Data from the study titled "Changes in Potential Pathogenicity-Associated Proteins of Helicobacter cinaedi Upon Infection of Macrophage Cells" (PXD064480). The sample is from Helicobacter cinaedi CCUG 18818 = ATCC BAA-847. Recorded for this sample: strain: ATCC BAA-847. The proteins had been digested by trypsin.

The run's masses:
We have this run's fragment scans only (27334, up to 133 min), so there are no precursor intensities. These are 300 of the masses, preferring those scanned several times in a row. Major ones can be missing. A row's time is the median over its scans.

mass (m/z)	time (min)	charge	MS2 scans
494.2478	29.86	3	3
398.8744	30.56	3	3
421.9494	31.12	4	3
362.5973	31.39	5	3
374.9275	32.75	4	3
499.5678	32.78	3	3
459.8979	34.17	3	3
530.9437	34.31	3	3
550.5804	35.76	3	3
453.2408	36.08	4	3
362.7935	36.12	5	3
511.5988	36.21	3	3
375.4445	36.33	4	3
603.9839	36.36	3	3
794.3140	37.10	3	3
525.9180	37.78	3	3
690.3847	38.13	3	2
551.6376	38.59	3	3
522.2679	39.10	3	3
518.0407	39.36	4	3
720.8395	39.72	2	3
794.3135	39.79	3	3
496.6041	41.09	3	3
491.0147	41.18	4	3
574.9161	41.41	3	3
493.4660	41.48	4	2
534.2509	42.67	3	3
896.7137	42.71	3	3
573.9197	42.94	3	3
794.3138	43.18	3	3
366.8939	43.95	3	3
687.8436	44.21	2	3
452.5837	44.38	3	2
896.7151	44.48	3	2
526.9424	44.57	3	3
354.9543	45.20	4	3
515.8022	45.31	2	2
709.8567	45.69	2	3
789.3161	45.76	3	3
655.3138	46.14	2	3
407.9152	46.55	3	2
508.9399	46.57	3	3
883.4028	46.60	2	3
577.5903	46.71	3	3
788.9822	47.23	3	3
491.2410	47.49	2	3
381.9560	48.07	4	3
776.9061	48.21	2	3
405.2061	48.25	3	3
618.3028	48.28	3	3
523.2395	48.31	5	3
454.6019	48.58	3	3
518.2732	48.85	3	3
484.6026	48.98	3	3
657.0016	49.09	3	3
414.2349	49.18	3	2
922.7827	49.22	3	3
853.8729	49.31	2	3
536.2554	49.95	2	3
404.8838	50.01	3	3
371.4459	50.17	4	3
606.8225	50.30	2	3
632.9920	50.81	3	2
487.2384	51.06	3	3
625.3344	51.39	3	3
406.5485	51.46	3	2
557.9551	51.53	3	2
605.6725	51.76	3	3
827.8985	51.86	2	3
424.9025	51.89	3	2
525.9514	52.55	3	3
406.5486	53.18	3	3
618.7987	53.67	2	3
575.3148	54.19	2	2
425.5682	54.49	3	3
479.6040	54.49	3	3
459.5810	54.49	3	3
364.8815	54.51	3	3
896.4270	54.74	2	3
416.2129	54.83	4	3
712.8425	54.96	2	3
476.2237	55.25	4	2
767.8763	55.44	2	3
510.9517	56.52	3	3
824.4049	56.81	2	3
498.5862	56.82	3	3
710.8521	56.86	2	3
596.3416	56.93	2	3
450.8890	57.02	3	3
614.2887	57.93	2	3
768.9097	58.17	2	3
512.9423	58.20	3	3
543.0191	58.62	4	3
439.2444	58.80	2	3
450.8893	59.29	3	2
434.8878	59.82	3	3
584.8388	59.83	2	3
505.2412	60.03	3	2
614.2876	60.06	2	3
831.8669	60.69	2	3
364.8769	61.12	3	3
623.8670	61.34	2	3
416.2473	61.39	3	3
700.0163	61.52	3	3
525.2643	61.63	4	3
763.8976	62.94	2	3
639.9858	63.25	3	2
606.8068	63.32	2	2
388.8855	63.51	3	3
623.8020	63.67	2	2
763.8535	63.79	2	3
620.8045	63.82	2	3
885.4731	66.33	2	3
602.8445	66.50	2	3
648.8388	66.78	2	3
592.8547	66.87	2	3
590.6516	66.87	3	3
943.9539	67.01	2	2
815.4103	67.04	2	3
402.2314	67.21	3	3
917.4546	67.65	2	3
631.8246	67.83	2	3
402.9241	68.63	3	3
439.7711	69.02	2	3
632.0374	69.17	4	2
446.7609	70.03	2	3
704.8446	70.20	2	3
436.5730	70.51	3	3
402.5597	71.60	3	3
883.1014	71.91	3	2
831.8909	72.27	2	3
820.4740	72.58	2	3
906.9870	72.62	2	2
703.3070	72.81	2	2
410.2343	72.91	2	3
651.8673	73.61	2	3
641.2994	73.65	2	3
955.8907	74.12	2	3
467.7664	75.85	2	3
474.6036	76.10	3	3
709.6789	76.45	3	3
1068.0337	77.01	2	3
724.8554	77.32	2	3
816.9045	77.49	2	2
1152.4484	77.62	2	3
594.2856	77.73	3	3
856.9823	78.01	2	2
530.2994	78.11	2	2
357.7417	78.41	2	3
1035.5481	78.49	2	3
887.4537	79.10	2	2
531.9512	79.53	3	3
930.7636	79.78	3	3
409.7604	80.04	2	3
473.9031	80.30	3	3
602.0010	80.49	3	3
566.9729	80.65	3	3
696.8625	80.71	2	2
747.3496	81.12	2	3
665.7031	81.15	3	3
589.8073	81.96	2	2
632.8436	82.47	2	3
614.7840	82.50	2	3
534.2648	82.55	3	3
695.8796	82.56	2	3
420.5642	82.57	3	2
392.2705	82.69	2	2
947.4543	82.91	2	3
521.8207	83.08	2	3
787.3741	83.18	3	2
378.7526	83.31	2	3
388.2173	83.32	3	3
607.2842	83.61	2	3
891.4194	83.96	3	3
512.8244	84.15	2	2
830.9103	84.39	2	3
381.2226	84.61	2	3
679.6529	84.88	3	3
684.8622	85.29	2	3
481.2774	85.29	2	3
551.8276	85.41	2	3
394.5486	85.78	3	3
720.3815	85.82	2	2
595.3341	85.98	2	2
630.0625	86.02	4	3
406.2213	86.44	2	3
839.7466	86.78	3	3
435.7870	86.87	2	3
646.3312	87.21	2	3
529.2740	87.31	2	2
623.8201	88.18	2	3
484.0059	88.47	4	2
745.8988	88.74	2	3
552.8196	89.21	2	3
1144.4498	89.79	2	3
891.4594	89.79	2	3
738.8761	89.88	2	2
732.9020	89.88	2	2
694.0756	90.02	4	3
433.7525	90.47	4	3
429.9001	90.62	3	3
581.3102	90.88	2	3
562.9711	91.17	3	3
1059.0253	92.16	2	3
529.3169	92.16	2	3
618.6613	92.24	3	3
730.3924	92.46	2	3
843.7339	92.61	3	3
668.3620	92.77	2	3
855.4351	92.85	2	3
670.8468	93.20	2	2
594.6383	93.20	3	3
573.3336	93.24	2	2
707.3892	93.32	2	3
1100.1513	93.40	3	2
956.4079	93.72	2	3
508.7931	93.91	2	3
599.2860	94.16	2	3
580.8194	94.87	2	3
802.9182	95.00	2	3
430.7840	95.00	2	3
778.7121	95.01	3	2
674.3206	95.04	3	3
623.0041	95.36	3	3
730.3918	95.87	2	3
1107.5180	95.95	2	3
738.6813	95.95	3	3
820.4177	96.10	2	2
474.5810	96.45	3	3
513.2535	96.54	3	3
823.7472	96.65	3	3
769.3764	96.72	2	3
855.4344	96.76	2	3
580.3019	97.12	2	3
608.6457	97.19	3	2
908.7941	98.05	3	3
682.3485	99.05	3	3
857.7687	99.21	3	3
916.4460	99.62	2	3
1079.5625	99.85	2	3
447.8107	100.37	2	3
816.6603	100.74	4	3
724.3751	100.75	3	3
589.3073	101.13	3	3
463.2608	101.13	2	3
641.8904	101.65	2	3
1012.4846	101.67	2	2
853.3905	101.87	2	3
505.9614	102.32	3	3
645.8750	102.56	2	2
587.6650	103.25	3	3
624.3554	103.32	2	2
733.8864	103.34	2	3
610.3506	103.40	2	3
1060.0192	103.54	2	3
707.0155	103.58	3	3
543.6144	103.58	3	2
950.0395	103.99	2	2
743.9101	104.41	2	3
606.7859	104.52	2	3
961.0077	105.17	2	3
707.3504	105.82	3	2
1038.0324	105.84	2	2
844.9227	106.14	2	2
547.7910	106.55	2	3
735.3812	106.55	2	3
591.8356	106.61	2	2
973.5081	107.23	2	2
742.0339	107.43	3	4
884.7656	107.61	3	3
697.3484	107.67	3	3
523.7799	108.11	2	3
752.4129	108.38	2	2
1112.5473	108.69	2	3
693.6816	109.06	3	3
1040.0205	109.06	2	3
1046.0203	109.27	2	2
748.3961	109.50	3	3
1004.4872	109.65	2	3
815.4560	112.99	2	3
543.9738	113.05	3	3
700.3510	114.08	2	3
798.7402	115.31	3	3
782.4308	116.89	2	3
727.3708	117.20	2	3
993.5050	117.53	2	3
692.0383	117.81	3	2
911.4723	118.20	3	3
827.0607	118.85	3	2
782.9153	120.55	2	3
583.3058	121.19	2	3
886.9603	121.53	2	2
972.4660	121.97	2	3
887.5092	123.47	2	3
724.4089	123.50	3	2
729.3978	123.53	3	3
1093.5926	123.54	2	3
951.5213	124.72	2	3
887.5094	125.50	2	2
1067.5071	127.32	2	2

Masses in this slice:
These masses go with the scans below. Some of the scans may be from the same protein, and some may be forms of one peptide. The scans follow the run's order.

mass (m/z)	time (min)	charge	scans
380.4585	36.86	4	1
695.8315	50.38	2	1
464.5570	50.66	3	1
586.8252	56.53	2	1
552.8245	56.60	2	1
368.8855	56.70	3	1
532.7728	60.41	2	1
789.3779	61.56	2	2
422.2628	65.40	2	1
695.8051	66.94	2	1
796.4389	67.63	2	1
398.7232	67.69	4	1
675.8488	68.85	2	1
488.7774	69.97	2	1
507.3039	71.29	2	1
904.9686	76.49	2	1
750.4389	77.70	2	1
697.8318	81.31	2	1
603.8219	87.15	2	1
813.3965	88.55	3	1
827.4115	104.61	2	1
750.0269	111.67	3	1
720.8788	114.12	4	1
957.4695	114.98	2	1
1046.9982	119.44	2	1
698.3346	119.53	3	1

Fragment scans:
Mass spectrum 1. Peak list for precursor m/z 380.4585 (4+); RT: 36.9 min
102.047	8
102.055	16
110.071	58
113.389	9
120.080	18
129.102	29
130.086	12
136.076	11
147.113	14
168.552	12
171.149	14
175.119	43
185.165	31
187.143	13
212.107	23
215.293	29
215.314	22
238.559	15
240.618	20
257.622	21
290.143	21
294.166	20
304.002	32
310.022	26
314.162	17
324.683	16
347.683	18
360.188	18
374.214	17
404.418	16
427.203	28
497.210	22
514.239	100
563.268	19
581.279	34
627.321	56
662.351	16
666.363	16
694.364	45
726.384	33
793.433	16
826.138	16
Best hit: RHEGTLVVISHDR
Certainty: confident, 99%
Identified fragments: imm(E) 102.055; imm(H) 110.071; y1 175.119; b3²⁺ 212.107; b4²⁺ 240.618; y4²⁺ 257.622; y2 290.143; b2 294.166; y5²⁺ 314.162; b6²⁺ 347.683; y3 427.203; y4-NH3 497.210; y4 514.239; b5-H2O 563.268; b5 581.279; y5 627.321; a6 666.363; b6 694.364; y6 726.384; b7 793.433

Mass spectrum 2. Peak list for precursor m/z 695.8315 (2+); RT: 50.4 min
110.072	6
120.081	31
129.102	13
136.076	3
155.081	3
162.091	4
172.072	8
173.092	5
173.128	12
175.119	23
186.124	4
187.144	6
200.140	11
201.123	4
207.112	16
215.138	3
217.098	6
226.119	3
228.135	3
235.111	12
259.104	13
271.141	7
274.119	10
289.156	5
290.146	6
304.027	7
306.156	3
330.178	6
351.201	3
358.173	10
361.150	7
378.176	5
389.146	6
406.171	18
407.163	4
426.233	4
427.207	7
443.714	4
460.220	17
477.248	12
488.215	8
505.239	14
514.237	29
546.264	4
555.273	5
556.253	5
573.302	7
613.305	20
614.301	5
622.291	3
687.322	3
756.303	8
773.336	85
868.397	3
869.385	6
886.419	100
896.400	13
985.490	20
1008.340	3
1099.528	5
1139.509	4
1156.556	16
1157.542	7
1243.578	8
Best hit: FSGNVIC(cam)VSHDR
Certainty: confident, 99%
Identified fragments: imm(H) 110.072; imm(F) 120.081; int GN 172.072; y1 175.119; a2 207.112; b2-H2O 217.098; b2 235.111; int SGN 259.104; int GNV 271.141; b3-H2O 274.119; y2 290.146; int SGNV 358.173; a4 378.176; b4-NH3 389.146; b4 406.171; y3 427.207; y7²⁺ 443.714; int IC(cam)VS 460.220; a5 477.248; b5-NH3 488.215; b5 505.239; y4 514.237; y5 613.305; y11²⁺ 622.291; p-NH3²⁺ 687.322; y6-NH3 756.303; y6 773.336; y7-NH3 869.385; y7 886.419; y8 985.490; y9 1099.528; y10 1156.556; y11 1243.578

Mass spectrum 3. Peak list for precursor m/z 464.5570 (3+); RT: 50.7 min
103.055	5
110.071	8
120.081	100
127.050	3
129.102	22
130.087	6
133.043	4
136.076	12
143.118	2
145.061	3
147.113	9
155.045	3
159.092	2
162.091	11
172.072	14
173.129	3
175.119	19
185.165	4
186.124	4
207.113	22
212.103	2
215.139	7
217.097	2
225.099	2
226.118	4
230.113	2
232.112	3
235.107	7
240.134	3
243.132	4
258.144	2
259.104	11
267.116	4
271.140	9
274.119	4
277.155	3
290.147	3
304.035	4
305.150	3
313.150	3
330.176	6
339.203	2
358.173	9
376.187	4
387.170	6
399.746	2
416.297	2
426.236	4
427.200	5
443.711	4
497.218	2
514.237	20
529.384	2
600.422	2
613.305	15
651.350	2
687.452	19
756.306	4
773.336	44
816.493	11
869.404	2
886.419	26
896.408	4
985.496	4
Best hit: FSGNVIC(cam)VSHDR at M+1
Certainty: confident, 99%
Identified fragments: imm(H) 110.071; imm(F) 120.081; int SG-H2O 127.050; imm(C(cam)) 133.043; int SG 145.061; int GN 172.072; y1 175.119; a2 207.113; b2-H2O 217.097; int SH 225.099; b2 235.107; int SGN 259.104; int GNV 271.140; b3-H2O 274.119; y2 290.147; int SGNV 358.173; y6²⁺ 387.170; y3 427.200; y7²⁺ 443.711; y4 514.237; y5 613.305; y6-NH3 756.306; y6 773.336; y7-NH3 869.404; y7 886.419; y8 985.496

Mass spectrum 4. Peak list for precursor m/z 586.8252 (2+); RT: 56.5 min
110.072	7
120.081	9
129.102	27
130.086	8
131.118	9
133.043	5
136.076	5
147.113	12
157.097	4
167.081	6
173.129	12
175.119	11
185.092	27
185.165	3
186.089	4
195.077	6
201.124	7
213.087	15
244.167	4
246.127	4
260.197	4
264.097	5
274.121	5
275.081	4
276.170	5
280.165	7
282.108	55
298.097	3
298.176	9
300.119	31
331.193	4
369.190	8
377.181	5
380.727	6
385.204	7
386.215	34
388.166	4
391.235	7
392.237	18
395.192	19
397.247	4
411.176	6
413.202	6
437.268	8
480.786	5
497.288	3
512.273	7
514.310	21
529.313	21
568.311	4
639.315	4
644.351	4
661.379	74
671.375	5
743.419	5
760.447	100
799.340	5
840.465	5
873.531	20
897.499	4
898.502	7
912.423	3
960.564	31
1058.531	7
Best hit: DPSIVFKPNR
Certainty: confident, 99%
Identified fragments: imm(F) 120.081; int SI-CO 173.129; y1 175.119; a2 185.092; b2-H2O 195.077; int SI 201.124; b2 213.087; int FK 276.170; int PSI-H2O 280.165; b3-H2O 282.108; int PSI 298.176; b3 300.119; y5²⁺ 331.193; y3-NH3 369.190; y6²⁺ 380.727; y3 386.215; b4-H2O 395.192; int PSIV 397.247; b4 413.202; y7²⁺ 437.268; y8²⁺ 480.786; y4-NH3 497.288; b5 512.273; y4 514.310; y9²⁺ 529.313; y5-NH3 644.351; y5 661.379; y6-NH3 743.419; y6 760.447; y7 873.531; y8 960.564

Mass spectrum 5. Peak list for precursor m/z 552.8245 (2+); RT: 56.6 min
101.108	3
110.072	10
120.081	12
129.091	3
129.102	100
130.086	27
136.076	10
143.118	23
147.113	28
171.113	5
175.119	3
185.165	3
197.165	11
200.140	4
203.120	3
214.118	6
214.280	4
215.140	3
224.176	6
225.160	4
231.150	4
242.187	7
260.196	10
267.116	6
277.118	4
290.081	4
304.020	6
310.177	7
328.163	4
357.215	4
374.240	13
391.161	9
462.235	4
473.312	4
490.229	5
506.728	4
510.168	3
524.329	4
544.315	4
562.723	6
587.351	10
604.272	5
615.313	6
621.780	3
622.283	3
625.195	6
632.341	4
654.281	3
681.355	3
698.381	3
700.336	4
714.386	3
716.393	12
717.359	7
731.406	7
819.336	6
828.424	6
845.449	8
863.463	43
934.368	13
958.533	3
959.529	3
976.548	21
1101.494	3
Best hit: KLFENVNIK
Certainty: confident, 99%
Identified fragments: a1 101.108; imm(F) 120.081; y1-H2O 129.102; y1-NH3 130.086; y1 147.113; int NV 214.118; b2-H2O 224.176; b2-NH3 225.160; b2 242.187; y2 260.196; int FE 277.118; int NVN 328.163; y3-NH3 357.215; y3 374.240; int FEN 391.161; y4 473.312; int FENV 490.229; p-NH3²⁺ 544.315; y5 587.351; b5-NH3 615.313; b5 632.341; y6-H2O 698.381; b6-NH3 714.386; y6 716.393; b6 731.406; b7-NH3 828.424; b7 845.449; y7 863.463; b8 958.533; b8 M+1 959.529; y8 976.548

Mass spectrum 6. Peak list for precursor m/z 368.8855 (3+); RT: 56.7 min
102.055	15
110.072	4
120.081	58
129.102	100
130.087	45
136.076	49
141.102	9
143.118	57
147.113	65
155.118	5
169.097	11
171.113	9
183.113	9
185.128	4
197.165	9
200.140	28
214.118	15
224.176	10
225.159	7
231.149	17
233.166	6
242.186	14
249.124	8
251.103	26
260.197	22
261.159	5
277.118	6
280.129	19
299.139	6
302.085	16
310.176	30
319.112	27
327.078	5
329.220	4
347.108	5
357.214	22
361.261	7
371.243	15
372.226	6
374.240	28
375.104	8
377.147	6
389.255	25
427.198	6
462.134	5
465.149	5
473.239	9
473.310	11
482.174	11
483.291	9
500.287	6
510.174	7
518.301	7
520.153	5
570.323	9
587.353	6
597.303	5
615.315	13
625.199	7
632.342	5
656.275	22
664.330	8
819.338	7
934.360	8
The same neutral mass as scan 5, in a different charge state and at about the same time. Recurring here: scan 5's b2, b5, y1, y2, y3, y4 and y5.
Best hit: KLFENVNIK
Certainty: confident, 99%
Identified fragments: imm(E) 102.055; imm(F) 120.081; y1-H2O 129.102; y1-NH3 130.087; y1 147.113; b2-H2O 224.176; b2-NH3 225.159; b2 242.186; y2 260.197; y3-NH3 357.214; a3 361.261; b3-H2O 371.243; b3-NH3 372.226; y3 374.240; b3 389.255; y4 473.310; b4-H2O 500.287; b4 518.301; y5-NH3 570.323; y5 587.353; b5-NH3 615.315; b5 632.342

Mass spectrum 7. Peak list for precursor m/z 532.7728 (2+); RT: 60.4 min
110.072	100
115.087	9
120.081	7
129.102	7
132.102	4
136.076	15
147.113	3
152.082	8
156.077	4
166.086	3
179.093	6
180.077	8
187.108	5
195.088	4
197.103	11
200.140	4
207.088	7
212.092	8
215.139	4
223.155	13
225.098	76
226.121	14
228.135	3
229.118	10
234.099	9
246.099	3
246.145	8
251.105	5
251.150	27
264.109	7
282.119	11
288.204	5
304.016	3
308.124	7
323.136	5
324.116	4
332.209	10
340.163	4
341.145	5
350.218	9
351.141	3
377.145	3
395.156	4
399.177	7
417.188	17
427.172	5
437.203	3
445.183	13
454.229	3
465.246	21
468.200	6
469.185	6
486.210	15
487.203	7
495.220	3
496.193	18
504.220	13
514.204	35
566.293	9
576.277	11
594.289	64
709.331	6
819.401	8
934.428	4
Best hit: ELIDAYANR
Certainty: probable, 90%
Identified fragments: imm(Y) 136.076; a2 215.139; y5 594.289; y6 709.331

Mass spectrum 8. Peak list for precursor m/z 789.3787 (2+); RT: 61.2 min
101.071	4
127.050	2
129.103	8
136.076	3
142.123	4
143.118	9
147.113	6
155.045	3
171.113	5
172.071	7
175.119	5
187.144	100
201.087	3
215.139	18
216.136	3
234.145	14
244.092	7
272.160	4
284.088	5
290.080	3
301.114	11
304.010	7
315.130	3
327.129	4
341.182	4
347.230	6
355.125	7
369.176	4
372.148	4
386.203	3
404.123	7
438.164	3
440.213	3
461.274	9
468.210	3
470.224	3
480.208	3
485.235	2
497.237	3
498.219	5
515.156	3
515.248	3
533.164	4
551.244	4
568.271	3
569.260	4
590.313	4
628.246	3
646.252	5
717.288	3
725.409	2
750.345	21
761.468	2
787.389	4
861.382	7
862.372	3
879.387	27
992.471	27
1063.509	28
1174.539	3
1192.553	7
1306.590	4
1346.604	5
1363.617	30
Best hit: TIGNEALEC(cam)ENISK
Certainty: confident, 99%
Identified fragments: y1-H2O 129.103; int IG-CO 143.118; y1 147.113; int IG 171.113; int GN 172.071; a2 187.144; int EA 201.087; b2 215.139; y2-H2O 216.136; y2 234.145; int NE 244.092; b3 272.160; int EC(cam) 290.080; int GNE 301.114; int NEA 315.130; y3 347.230; b4-NH3 369.176; int GNEA 372.148; b4 386.203; int C(cam)EN 404.123; y4 461.274; b5-H2O 497.237; b5-NH3 498.219; b5 515.248; int EC(cam)EN 533.164; b6-H2O 568.271; b6-NH3 569.260; y5 590.313; y6 750.345; y7-H2O 861.382; y7 879.387; y8 992.471; y9 1063.509; y10-H2O 1174.539; y10 1192.553; y11 1306.590; y12 1363.617

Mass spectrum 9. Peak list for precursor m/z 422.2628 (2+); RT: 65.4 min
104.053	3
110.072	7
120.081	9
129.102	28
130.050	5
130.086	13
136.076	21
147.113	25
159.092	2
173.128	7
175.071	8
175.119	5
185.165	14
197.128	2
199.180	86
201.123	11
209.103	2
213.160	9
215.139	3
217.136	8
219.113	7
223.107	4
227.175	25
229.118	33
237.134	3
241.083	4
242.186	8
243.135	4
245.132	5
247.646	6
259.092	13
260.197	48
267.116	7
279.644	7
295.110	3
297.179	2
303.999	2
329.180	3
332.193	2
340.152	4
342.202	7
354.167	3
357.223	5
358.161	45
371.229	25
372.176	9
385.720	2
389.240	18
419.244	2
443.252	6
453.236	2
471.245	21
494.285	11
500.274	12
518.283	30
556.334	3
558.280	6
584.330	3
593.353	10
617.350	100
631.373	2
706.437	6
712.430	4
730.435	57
Best hit: ILVEELK
Certainty: confident, 99%
Identified fragments: y1-H2O 129.102; y1-NH3 130.086; y1 147.113; int LV-CO 185.165; a2 199.180; int VE-CO 201.123; int LV 213.160; int EL-CO 215.139; b2 227.175; int VE 229.118; int EE-H2O 241.083; y2-H2O 242.186; int EL 243.135; int EE 259.092; y2 260.197; int VEE-H2O 340.152; int LVE 342.202; int EEL-H2O 354.167; int VEE 358.161; y3-H2O 371.229; int EEL 372.176; y3 389.240; int LVEE 471.245; y4-H2O 500.274; y4 518.283; a5 556.334; b5 584.330; y5 617.350; y6-H2O 712.430; y6 730.435

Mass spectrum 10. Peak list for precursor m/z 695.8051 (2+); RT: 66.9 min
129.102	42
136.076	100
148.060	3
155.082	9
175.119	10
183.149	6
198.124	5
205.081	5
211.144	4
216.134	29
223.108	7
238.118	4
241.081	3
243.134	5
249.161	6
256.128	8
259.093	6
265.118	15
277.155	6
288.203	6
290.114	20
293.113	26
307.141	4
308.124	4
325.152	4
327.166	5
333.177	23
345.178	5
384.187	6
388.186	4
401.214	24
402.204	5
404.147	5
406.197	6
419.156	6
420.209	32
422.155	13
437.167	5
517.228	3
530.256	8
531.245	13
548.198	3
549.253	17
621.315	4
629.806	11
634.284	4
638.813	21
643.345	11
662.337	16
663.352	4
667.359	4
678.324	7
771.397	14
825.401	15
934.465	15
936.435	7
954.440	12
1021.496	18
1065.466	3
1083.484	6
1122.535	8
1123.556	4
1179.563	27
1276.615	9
Best hit: GSYEEYLESKGE
Certainty: confident, 99%
Identified fragments: imm(Y) 136.076; y1 148.060; y2 205.081; b3-H2O 290.114; b3 308.124; int ESK-H2O 327.166; y3 333.177; int ESK 345.178; int EYL-H2O 388.186; int YEE-H2O 404.147; int EYL 406.197; b4-H2O 419.156; y4 420.209; int YEE 422.155; b4 437.167; y5-H2O 531.245; b5-H2O 548.198; y5 549.253; y6 662.337; y7 825.401; y8-H2O 936.435; y8 954.440; y9-H2O 1065.466; y9 1083.484
Another precursor seems to contribute: IPGTSYQLEPER/2 at m/z 695.35, with y1 175.119; b2 211.144; y3 401.214; y4 530.256; y5 643.345; y6 771.397; y7 934.465; y8 1021.496; y10 1179.563; y11 1276.615

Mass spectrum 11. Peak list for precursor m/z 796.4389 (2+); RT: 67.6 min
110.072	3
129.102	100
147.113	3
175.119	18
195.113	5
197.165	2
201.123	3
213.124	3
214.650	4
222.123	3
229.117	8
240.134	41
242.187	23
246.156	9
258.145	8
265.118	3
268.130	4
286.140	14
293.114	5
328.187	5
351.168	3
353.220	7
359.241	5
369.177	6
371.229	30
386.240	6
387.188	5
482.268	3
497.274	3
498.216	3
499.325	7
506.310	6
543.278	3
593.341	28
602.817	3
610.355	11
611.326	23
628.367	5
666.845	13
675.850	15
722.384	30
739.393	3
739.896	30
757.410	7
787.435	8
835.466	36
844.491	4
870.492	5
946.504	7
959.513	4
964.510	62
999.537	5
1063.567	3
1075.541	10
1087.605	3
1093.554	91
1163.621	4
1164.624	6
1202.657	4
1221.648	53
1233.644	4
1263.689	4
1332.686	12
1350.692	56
Best hit: LKEKEELESFIAR
Certainty: confident, 99%
Identified fragments: y1 175.119; int KE-H2O 240.134; b2 242.187; y2 246.156; int KE 258.145; b3-H2O 353.220; y3 359.241; int EKE-H2O 369.177; b3 371.229; int KEK 386.240; int EKE 387.188; b4 499.325; y4 506.310; y5 593.341; y10-NH3²⁺ 602.817; b5-H2O 610.355; y10²⁺ 611.326; b5 628.367; y11-H2O²⁺ 666.845; y11²⁺ 675.850; y6 722.384; b6-H2O 739.393; y12²⁺ 739.896; b6 757.410; p-H2O²⁺ 787.435; y7 835.466; b7 870.492; y8-H2O 946.504; y8 964.510; b8 999.537; y9-H2O 1075.541; y9 1093.554; y10 1221.648; b10 1233.644; y11-H2O 1332.686; y11 1350.692

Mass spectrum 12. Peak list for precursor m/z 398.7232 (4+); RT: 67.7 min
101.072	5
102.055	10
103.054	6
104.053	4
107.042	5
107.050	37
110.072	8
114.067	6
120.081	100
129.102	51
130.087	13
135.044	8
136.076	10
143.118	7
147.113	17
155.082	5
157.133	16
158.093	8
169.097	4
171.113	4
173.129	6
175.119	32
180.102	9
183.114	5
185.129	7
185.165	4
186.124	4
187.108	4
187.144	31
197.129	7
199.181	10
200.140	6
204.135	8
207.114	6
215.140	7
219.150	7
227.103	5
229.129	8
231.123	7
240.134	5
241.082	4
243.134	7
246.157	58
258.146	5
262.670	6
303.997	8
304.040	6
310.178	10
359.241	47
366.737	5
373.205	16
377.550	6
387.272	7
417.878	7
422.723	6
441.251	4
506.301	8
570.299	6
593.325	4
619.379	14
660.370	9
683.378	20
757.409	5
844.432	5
The same neutral mass as scan 11, in a different charge state and at about the same time. Shared peaks include scan 11's b6, y1, y2 and y3.
Best hit: LKEKEELESFIAR
Certainty: probable, 90%
Identified fragments: imm(E) 102.055; imm(F) 120.081; y1-NH3 158.093; y1 175.119; y2-NH3 229.129; y2 246.157; y3 359.241; b6 757.409

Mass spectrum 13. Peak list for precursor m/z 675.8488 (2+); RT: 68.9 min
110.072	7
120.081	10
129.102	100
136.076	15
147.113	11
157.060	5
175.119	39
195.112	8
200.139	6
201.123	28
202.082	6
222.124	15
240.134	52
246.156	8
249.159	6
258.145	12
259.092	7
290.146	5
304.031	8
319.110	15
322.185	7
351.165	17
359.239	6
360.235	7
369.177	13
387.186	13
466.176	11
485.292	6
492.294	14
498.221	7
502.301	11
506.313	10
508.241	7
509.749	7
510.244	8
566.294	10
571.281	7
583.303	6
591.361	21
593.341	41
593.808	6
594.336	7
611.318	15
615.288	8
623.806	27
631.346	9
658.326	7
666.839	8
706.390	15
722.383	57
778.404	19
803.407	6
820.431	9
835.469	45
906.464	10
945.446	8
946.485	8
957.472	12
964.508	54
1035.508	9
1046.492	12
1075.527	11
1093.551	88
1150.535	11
Compared with scan 11, this peptide measures about 241.18 Da lighter. Recurring here: scan 11's y2, y3, y4, y5, y6, y7, y8 and y9. Moved by the same mass: scan 11's b4 to 258.145 (b2 here), b5 to 387.186 (b3 here).
Best hit: EKEELESFIAR
Certainty: confident, 99%
Identified fragments: imm(F) 120.081; y1 175.119; b2-H2O 240.134; y2 246.156; b2 258.145; int EE 259.092; y3 359.239; b3-H2O 369.177; b3 387.186; b4-H2O 498.221; y4 506.313; y5 593.341; p-H2O²⁺ 666.839; y6 722.383; y7 835.469; y8 964.508; y9 1093.551

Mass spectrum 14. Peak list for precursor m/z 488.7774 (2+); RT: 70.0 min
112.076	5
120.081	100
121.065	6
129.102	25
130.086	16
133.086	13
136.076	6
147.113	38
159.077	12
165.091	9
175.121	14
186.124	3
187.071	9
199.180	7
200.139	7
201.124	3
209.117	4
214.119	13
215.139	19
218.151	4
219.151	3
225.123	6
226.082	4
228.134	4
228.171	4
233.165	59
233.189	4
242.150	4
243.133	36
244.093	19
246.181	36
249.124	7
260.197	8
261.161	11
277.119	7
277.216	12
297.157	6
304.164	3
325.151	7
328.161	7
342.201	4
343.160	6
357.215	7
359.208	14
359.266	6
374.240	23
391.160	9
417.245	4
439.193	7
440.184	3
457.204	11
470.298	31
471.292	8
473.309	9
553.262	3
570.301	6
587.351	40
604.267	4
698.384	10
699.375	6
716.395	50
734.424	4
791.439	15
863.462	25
Compared with scan 5, the neutral mass is about 128.09 Da lighter. Shared peaks include that scan's y1, y2, y3, y4, y5, y6 and y7.
Best hit: LFENVNIK
Certainty: confident, 99%
Identified fragments: imm(F) 120.081; y1-H2O 129.102; y1-NH3 130.086; y1 147.113; int NV-CO 186.124; int NI-CO 200.139; int NV 214.119; int NI 228.134; a2 233.165; int FE-CO 249.124; y2 260.197; b2 261.161; int FE 277.119; int ENV-H2O 325.151; int NVN 328.161; int ENV 343.160; y3-NH3 357.215; y3 374.240; int ENVN 457.204; y4 473.309; y5 587.351; y6-H2O 698.384; y6-NH3 699.375; y6 716.395; y7 863.462
Another precursor seems to contribute: DAGFVAIER/2 at m/z 489.26, with y1 175.121; b2 187.071; b3 244.093; y2 304.164; b4 391.160; y3 417.245; y6 734.424; y7 791.439

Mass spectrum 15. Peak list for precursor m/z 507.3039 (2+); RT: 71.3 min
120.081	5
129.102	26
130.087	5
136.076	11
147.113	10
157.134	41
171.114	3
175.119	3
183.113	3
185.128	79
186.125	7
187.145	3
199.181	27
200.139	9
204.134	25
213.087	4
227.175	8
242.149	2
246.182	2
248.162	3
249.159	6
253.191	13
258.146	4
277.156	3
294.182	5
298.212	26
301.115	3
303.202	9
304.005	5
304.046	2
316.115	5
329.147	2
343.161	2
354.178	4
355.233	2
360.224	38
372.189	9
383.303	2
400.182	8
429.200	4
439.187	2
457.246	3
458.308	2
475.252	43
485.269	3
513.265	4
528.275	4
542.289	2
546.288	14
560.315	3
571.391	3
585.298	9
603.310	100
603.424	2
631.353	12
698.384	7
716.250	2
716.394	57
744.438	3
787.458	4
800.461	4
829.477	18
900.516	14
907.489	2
Best hit: IAIIGAN(deam)GVGK
Certainty: confident, 99%
Identified fragments: y1-H2O 129.102; y1-NH3 130.087; y1 147.113; a2 157.134; int IG 171.114; b2 185.128; y2-H2O 186.125; int II-CO 199.181; y2 204.134; int II 227.175; int IGA 242.149; b3 298.212; int GAN(deam)G 301.115; y3 303.202; int N(deam)GVG 329.147; int AN(deam)GV 343.161; int AIIG 355.233; y4 360.224; y5 475.252; y6 546.288; y7 603.310; y8 716.394; y9 829.477; y10 900.516

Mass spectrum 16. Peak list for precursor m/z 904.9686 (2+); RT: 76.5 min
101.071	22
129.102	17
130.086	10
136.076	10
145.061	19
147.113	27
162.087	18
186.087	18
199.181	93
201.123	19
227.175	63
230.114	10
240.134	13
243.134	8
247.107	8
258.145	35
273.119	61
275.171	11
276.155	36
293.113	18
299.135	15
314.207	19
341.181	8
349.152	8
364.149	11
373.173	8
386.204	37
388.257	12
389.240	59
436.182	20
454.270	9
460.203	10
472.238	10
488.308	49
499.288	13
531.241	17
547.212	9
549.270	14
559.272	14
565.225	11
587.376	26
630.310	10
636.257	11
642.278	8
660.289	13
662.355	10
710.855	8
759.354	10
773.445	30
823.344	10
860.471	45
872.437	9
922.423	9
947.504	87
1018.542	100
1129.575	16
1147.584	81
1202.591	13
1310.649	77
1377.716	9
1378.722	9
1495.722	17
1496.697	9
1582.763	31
Best hit: ILSGQYEASSGEVVIEK
Certainty: confident, 99%
Identified fragments: imm(Q) 101.071; y1-H2O 129.102; y1-NH3 130.086; imm(Y) 136.076; int SG 145.061; y1 147.113; int GQ 186.087; a2 199.181; int LS 201.123; b2 227.175; int IE 243.134; y2-H2O 258.145; int SGQ 273.119; y2 276.155; int YE 293.113; b3 314.207; int GQY 349.152; int YEA 364.149; int SGEV 373.173; int LSGQ 386.204; y3 389.240; int SGQY 436.182; y4 488.308; b5 499.288; y5 587.376; b6 662.355; y13-H2O²⁺ 710.855; y7 773.445; y8 860.471; y9 947.504; y10 1018.542; y11-H2O 1129.575; y11 1147.584; y12 1310.649; y14 1495.722; y15 1582.763

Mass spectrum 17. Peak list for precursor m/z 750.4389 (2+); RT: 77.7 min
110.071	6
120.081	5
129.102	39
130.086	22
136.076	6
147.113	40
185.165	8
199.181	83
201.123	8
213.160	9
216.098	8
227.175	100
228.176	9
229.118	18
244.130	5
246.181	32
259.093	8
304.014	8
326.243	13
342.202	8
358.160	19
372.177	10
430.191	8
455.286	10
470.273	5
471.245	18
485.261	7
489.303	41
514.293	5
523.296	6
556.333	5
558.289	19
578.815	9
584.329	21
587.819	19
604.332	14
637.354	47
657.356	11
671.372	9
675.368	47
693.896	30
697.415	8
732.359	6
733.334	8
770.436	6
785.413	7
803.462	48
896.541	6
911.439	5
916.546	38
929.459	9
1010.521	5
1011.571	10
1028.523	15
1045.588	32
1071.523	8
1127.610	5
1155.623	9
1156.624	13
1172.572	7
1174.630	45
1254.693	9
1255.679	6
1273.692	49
Against scan 9, this peptide measures about 656.35 Da heavier. Recurring here: scan 9's b2, b5 and y1. Shifted by that mass: scan 9's y2 to 916.546 (y9 here), y3 to 1045.588 (y10 here), y4 to 1174.630 (y11 here), y5 to 1273.692 (y12 here).
Best hit: ILVEELKADSGVVK
Certainty: confident, 99%
Identified fragments: y1-H2O 129.102; y1-NH3 130.086; y1 147.113; int LV-CO 185.165; a2 199.181; int VE-CO 201.123; int LV 213.160; b2 227.175; int VE 229.118; int SGV 244.130; y2 246.181; int EE 259.093; b3 326.243; int LVE 342.202; int VEE 358.160; int EEL 372.177; b4 455.286; int LVEE 471.245; y5 489.303; y10-H2O²⁺ 514.293; y10²⁺ 523.296; a5 556.333; y11-H2O²⁺ 578.815; b5 584.329; y11²⁺ 587.819; y6 604.332; y12²⁺ 637.354; y7-H2O 657.356; y7 675.368; y13²⁺ 693.896; b6 697.415; y8 803.462; b8 896.541; y9 916.546; b9 1011.571; y10 1045.588; b11 1155.623; y11-H2O 1156.624; y11 1174.630; b12 1254.693; y12-H2O 1255.679; y12 1273.692

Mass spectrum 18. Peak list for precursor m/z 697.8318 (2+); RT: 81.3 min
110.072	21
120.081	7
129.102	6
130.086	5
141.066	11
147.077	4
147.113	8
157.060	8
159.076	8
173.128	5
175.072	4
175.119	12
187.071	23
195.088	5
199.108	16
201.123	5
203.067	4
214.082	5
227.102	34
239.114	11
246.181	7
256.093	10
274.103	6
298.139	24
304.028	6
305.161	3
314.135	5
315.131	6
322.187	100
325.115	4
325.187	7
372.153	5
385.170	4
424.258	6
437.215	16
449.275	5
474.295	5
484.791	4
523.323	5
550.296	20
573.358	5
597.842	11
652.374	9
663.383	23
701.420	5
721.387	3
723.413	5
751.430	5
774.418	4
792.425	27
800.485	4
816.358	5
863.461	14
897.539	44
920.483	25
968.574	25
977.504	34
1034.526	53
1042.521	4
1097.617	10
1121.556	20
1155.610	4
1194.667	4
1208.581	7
Best hit: ADSSGGGAEIIDFR
Certainty: confident, 99%
Identified fragments: imm(F) 120.081; int SS-CO 147.077; int SS-H2O 157.060; a2 159.076; int SS 175.072; y1 175.119; b2 187.071; int DS 203.067; b3-H2O 256.093; b3 274.103; y2-NH3 305.161; int GGAE 315.131; y2 322.187; y3 437.215; y4 550.296; y5 663.383; y6-H2O 774.418; y6 792.425; y7 863.461; y8 920.483; y9 977.504; y10 1034.526; y11 1121.556; y12 1208.581
Another precursor seems to contribute: ISPEAPVQVVEVK/2 at m/z 697.90, with y1 147.113; b2 201.123; y2 246.181; y4 474.295; y5 573.358; y6 701.420; y7 800.485; y8 897.539; y9 968.574; y10 1097.617; y11 1194.667

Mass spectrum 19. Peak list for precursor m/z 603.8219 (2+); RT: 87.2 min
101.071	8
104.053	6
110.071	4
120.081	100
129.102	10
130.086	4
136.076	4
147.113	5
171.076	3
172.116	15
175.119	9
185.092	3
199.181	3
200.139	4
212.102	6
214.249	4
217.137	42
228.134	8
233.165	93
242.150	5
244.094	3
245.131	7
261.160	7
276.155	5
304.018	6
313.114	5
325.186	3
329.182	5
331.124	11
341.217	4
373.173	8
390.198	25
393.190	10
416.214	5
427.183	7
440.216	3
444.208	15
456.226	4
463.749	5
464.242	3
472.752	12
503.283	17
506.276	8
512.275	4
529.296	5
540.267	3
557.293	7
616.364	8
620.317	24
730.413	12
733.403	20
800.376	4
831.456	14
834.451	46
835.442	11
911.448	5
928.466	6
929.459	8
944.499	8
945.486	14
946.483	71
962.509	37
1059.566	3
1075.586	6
Best hit: MLQTINLSMR
Certainty: confident, 99%
Identified fragments: imm(Q) 101.071; imm(M) 104.053; y1 175.119; a2 217.137; b2 245.131; int TIN 329.182; int INL 341.217; y3 393.190; b4-H2O 456.226; y8-H2O²⁺ 472.752; y4 506.276; y9-H2O²⁺ 529.296; y5 620.317; y6 733.403; y7 834.451; y8-H2O 944.499; y8-NH3 945.486; y8 962.509; y9 1075.586

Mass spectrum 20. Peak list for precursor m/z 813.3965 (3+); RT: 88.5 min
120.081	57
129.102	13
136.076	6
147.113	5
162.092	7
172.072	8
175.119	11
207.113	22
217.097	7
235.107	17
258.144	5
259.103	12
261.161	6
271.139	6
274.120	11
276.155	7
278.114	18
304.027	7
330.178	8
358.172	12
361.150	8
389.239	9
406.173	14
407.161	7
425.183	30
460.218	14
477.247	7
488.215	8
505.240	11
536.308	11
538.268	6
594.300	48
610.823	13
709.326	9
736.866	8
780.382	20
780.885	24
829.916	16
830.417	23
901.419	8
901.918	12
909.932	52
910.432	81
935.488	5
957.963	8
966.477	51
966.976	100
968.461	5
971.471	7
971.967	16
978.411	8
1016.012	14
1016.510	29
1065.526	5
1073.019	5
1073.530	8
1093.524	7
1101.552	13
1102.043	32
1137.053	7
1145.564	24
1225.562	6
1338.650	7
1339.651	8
Best hit: FSGNVIC(cam)VSHDRELIDAYANR at M+2
Certainty: confident, 98%
Identified fragments: imm(F) 120.081; imm(Y) 136.076; int GN 172.072; y1 175.119; a2 207.113; b2-H2O 217.097; b2 235.107; int SGN 259.103; int GNV 271.139; b3-H2O 274.120; int SGNV 358.172; b4 406.173; a5 477.247; b5-NH3 488.215; b5 505.240; y5 594.300; y10²⁺ 610.823; y6 709.326; y12²⁺ 736.866; y13²⁺ 780.382; y13²⁺ M+1 780.885; y14²⁺ 829.916; y14²⁺ M+1 830.417; y15-NH3²⁺ 901.419; y15-NH3²⁺ M+1 901.918; y15²⁺ 909.932; y15²⁺ M+1 910.432; y8 935.488; y16-NH3²⁺ 957.963; y16²⁺ 966.477; y16²⁺ M+1 966.976; y17²⁺ 1016.012; y17²⁺ M+1 1016.510

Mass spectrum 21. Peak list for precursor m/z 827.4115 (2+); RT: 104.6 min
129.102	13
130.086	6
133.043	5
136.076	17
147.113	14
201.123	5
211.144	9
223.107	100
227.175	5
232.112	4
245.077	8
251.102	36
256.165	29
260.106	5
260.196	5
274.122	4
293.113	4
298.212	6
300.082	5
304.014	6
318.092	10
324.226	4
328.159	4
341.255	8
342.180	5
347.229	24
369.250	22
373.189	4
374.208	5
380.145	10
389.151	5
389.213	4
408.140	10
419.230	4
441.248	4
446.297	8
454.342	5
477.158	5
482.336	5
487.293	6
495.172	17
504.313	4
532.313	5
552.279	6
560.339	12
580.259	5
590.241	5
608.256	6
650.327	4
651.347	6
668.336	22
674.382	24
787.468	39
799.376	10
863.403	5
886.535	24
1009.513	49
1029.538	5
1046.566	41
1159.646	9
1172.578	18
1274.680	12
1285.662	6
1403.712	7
Best hit: SYEDLC(cam)VLNNVSLK
Certainty: confident, 99%
Identified fragments: y1-H2O 129.102; y1-NH3 130.086; imm(C(cam)) 133.043; imm(Y) 136.076; y1 147.113; int SL 201.123; a2 223.107; int C(cam)V-CO 232.112; int ED 245.077; b2 251.102; int C(cam)V 260.106; y2 260.196; int LC(cam) 274.122; int YE 293.113; int NNV 328.159; y3 347.229; int LC(cam)V 373.189; b3 380.145; int DLC(cam) 389.151; int YED 408.140; int VLNN 441.248; y4 446.297; b4-H2O 477.158; b4 495.172; y5 560.339; a5 580.259; b5-H2O 590.241; b5 608.256; y6 674.382; y7 787.468; y8 886.535; y9-NH3 1029.538; y9 1046.566; y10 1159.646; y11 1274.680; y12 1403.712

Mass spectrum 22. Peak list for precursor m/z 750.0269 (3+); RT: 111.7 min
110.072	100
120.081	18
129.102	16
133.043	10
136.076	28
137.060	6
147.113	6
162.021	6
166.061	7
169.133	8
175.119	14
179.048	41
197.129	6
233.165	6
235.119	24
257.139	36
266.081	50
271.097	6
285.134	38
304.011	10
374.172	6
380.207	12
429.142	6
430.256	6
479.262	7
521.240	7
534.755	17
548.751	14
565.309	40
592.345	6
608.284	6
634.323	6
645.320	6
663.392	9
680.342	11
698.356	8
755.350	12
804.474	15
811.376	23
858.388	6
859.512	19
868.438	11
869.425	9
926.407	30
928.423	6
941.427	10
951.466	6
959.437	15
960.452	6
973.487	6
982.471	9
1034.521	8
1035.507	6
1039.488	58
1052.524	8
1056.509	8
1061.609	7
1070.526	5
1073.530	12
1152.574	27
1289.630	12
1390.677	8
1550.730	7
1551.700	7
Best hit: HFLNSVC(cam)THILDMDFGSVR
Certainty: confident, 99%
Identified fragments: imm(H) 110.072; imm(F) 120.081; imm(C(cam)) 133.043; y1 175.119; a2 257.139; b2 285.134; b3-H2O 380.207; int HILD 479.262; b9²⁺ 548.751; y5 565.309; y11²⁺ 645.320; y6 680.342; b6 698.356; y7 811.376; b7 858.388; y8 926.407; b8-H2O 941.427; b8 959.437; y17²⁺ 982.471; y9 1039.488; y10 1152.574; y11 1289.630; y12 1390.677; y13 1550.730; b13-NH3 1551.700

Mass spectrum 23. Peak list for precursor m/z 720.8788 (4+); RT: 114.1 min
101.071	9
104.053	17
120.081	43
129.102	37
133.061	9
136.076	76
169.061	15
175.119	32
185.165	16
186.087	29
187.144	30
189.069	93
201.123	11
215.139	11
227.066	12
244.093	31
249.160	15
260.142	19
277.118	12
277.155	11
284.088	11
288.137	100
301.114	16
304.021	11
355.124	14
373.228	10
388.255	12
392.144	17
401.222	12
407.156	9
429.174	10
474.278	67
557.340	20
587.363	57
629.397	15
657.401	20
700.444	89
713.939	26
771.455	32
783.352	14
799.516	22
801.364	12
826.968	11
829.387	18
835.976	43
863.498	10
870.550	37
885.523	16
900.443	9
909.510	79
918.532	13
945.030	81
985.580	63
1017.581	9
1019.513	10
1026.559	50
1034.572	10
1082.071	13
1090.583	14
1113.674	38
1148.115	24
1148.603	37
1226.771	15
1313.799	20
Best hit: MGVLGQDQYAFEDLSLKDAVLLGNKR
Certainty: confident, 99%
Identified fragments: imm(Q) 101.071; imm(M) 104.053; imm(F) 120.081; imm(Y) 136.076; y1 175.119; int GQ 186.087; b2 189.069; int LS 201.123; int QD 244.093; a3 260.142; int FE 277.118; b3 288.137; int GQD 301.114; a4 373.228; int FED 392.144; b4 401.222; int DQY 407.156; int GQDQ 429.174; y4 474.278; y10²⁺ 557.340; y5 587.363; y12²⁺ 657.401; y6 700.444; y13²⁺ 713.939; y14²⁺ 771.455; y7 799.516; y15-H2O²⁺ 826.968; b8 829.387; y15²⁺ 835.976; y8 870.550; y16²⁺ 909.510; y17²⁺ 945.030; y9 985.580; y18²⁺ 1026.559; y19-NH3²⁺ 1082.071; y19²⁺ 1090.583; y10 1113.674; y12 1313.799

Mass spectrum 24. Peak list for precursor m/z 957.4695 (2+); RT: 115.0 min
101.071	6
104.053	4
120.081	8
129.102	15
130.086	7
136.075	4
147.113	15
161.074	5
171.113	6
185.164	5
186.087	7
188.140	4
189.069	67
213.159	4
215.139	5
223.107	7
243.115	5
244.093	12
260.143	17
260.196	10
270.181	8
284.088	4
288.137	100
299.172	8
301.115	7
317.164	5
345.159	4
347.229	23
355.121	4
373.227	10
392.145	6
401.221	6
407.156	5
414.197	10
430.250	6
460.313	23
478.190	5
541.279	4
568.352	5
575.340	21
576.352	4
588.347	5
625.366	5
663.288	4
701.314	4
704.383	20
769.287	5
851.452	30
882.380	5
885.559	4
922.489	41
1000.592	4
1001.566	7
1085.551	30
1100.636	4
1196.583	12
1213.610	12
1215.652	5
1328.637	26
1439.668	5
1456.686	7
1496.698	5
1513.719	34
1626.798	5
Against scan 23, this peptide measures about 966.56 Da lighter. Recurring here: scan 23's b2, b3 and b4. Moved by the same mass: that scan's y10 to 147.113 (y1 here), y12 to 347.229 (y3 here).
Best hit: MGVLGQDQYAFEDLSLK
Certainty: confident, 99%
Identified fragments: imm(Q) 101.071; imm(M) 104.053; imm(F) 120.081; y1-H2O 129.102; y1-NH3 130.086; imm(Y) 136.075; y1 147.113; a2 161.074; int LG 171.113; int VL-CO 185.164; int GQ 186.087; b2 189.069; int VL 213.159; int QD 244.093; a3 260.143; y2 260.196; int GVL 270.181; b3 288.137; int LGQ 299.172; int GQD 301.115; y3 347.229; a4 373.227; int FED 392.145; b4 401.221; int DQY 407.156; int LGQD 414.197; y4 460.313; int DQYA 478.190; y5 575.340; y6 704.383; y7 851.452; y8 922.489; y9 1085.551; y10-NH3 1196.583; y10 1213.610; y11 1328.637; y12-NH3 1439.668; y12 1456.686; y13-NH3 1496.698; y13 1513.719; y14 1626.798

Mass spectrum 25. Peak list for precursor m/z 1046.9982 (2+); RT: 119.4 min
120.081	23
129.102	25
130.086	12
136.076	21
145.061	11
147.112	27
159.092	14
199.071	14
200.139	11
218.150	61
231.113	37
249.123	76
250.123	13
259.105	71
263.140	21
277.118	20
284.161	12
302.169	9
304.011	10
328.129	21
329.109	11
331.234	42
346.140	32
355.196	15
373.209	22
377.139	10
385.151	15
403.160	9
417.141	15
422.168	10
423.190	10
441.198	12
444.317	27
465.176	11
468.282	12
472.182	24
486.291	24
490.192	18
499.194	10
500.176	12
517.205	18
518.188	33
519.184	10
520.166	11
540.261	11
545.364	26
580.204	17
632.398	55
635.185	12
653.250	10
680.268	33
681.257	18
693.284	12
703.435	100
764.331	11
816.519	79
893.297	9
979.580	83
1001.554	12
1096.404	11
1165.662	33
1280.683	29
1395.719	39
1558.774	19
Best hit: EFSGNYDDWYIASTLIAK
Certainty: confident, 99%
Identified fragments: imm(F) 120.081; y1-H2O 129.102; y1-NH3 130.086; imm(Y) 136.076; int SG 145.061; y1 147.112; imm(W) 159.092; y2-H2O 200.139; y2 218.150; a2 249.123; b2-H2O 259.105; b2 277.118; int STL-H2O 284.161; int STL 302.169; y3 331.234; b3-H2O 346.140; int IAST 373.209; b4-H2O 403.160; int DDW 417.141; int SGNY 422.168; y4 444.317; int DWY 465.176; b5-H2O 517.205; b5-NH3 518.188; y5 545.364; int YDDW 580.204; y6 632.398; b6-H2O 680.268; b6-NH3 681.257; y7 703.435; y8 816.519; y9 979.580; b9-H2O 1096.404; y10 1165.662; y11 1280.683; y12 1395.719; y13 1558.774

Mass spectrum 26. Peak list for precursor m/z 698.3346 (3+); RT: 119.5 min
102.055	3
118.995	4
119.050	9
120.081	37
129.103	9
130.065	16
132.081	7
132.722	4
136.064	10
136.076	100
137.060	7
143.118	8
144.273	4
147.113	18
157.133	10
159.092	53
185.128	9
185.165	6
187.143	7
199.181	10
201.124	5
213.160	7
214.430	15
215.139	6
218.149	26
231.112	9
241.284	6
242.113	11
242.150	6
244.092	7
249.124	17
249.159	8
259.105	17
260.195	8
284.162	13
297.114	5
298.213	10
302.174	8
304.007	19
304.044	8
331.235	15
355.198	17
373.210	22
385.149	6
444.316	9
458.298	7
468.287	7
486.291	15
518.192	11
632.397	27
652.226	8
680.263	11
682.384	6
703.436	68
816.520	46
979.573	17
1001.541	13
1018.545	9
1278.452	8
The same neutral mass as scan 25, in a different charge state and at about the same time. Shared peaks include scan 25's y1, y2, y3, y4, y6, y7, y8 and y9.
Best hit: EFSGNYDDWYIASTLIAK
Certainty: probable, 90%
Identified fragments: a1 102.055; imm(F) 120.081; y1-H2O 129.103; imm(Y) 136.076; y1 147.113; int IA-CO 157.133; imm(W) 159.092; int IA 185.128; int TL-CO 187.143; y2-NH3 201.124; int TL 215.139; y2 218.149; a2 249.124; b2-H2O 259.105; int LIA 298.213; y3 331.235; int IAST 373.210; y4 444.316; b5-NH3 518.192; y6 632.397; b6-H2O 680.263; y7 703.436; y8 816.520; y9 979.573

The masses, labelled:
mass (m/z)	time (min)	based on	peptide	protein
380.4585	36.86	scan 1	RHEGTLVVISHDR	Probable ATP-binding protein YbiT (A0AAI8MP28)
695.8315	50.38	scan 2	FSGNVIC(cam)VSHDR	Probable ATP-binding protein YbiT (A0AAI8MP28)
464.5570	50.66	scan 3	FSGNVIC(cam)VSHDR at M+1	Probable ATP-binding protein YbiT (A0AAI8MP28)
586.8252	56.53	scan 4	DPSIVFKPNR	Probable ATP-binding protein YbiT (A0AAI8MP28)
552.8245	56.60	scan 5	KLFENVNIK	Probable ATP-binding protein YbiT (A0AAI8MP28)
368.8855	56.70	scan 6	KLFENVNIK	Probable ATP-binding protein YbiT (A0AAI8MP28)
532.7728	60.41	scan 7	ELIDAYANR	Probable ATP-binding protein YbiT (A0AAI8MP28)
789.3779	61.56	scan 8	TIGNEALEC(cam)ENISK	Probable ATP-binding protein YbiT (A0AAI8MP28)
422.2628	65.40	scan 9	ILVEELK	Probable ATP-binding protein YbiT (A0AAI8MP28)
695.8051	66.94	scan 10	GSYEEYLESKGE	Probable ATP-binding protein YbiT (A0AAI8MP28)
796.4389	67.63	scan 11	LKEKEELESFIAR	Probable ATP-binding protein YbiT (A0AAI8MP28)
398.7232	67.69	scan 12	LKEKEELESFIAR	Probable ATP-binding protein YbiT (A0AAI8MP28)
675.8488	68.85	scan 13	EKEELESFIAR	Probable ATP-binding protein YbiT (A0AAI8MP28)
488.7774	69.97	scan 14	LFENVNIK	Probable ATP-binding protein YbiT (A0AAI8MP28)
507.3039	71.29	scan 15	IAIIGAN(deam)GVGK	Probable ATP-binding protein YbiT (A0AAI8MP28)
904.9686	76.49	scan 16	ILSGQYEASSGEVVIEK	Probable ATP-binding protein YbiT (A0AAI8MP28)
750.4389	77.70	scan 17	ILVEELKADSGVVK	Probable ATP-binding protein YbiT (A0AAI8MP28)
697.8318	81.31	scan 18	ADSSGGGAEIIDFR	Probable ATP-binding protein YbiT (A0AAI8MP28)
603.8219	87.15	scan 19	MLQTINLSMR	Probable ATP-binding protein YbiT (A0AAI8MP28)
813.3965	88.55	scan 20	FSGNVIC(cam)VSHDRELIDAYANR at M+2	Probable ATP-binding protein YbiT (A0AAI8MP28)
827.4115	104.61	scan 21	SYEDLC(cam)VLNNVSLK	Probable ATP-binding protein YbiT (A0AAI8MP28)
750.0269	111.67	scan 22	HFLNSVC(cam)THILDMDFGSVR	Probable ATP-binding protein YbiT (A0AAI8MP28)
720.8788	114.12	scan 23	MGVLGQDQYAFEDLSLKDAVLLGNKR	Probable ATP-binding protein YbiT (A0AAI8MP28)
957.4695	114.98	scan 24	MGVLGQDQYAFEDLSLK	Probable ATP-binding protein YbiT (A0AAI8MP28)
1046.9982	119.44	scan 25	EFSGNYDDWYIASTLIAK	Probable ATP-binding protein YbiT (A0AAI8MP28)
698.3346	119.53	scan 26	EFSGNYDDWYIASTLIAK	Probable ATP-binding protein YbiT (A0AAI8MP28)

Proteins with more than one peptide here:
- Scans 1, 2, 3, 4, 5, 6, 7, 8, 9, 10, 11, 12, 13, 14, 15, 16, 17, 18, 19, 20, 21, 22, 23, 24, 25 and 26: 22 peptides of Probable ATP-binding protein YbiT (HCBAA847_2073, A0AAI8MP28). These scans cover residues 1-10, 15-23, 46-62, 66-91, 202-251, 261-273, 306-343, 350-360, 366-379, 485-505 and 511-536 of its 536 residues.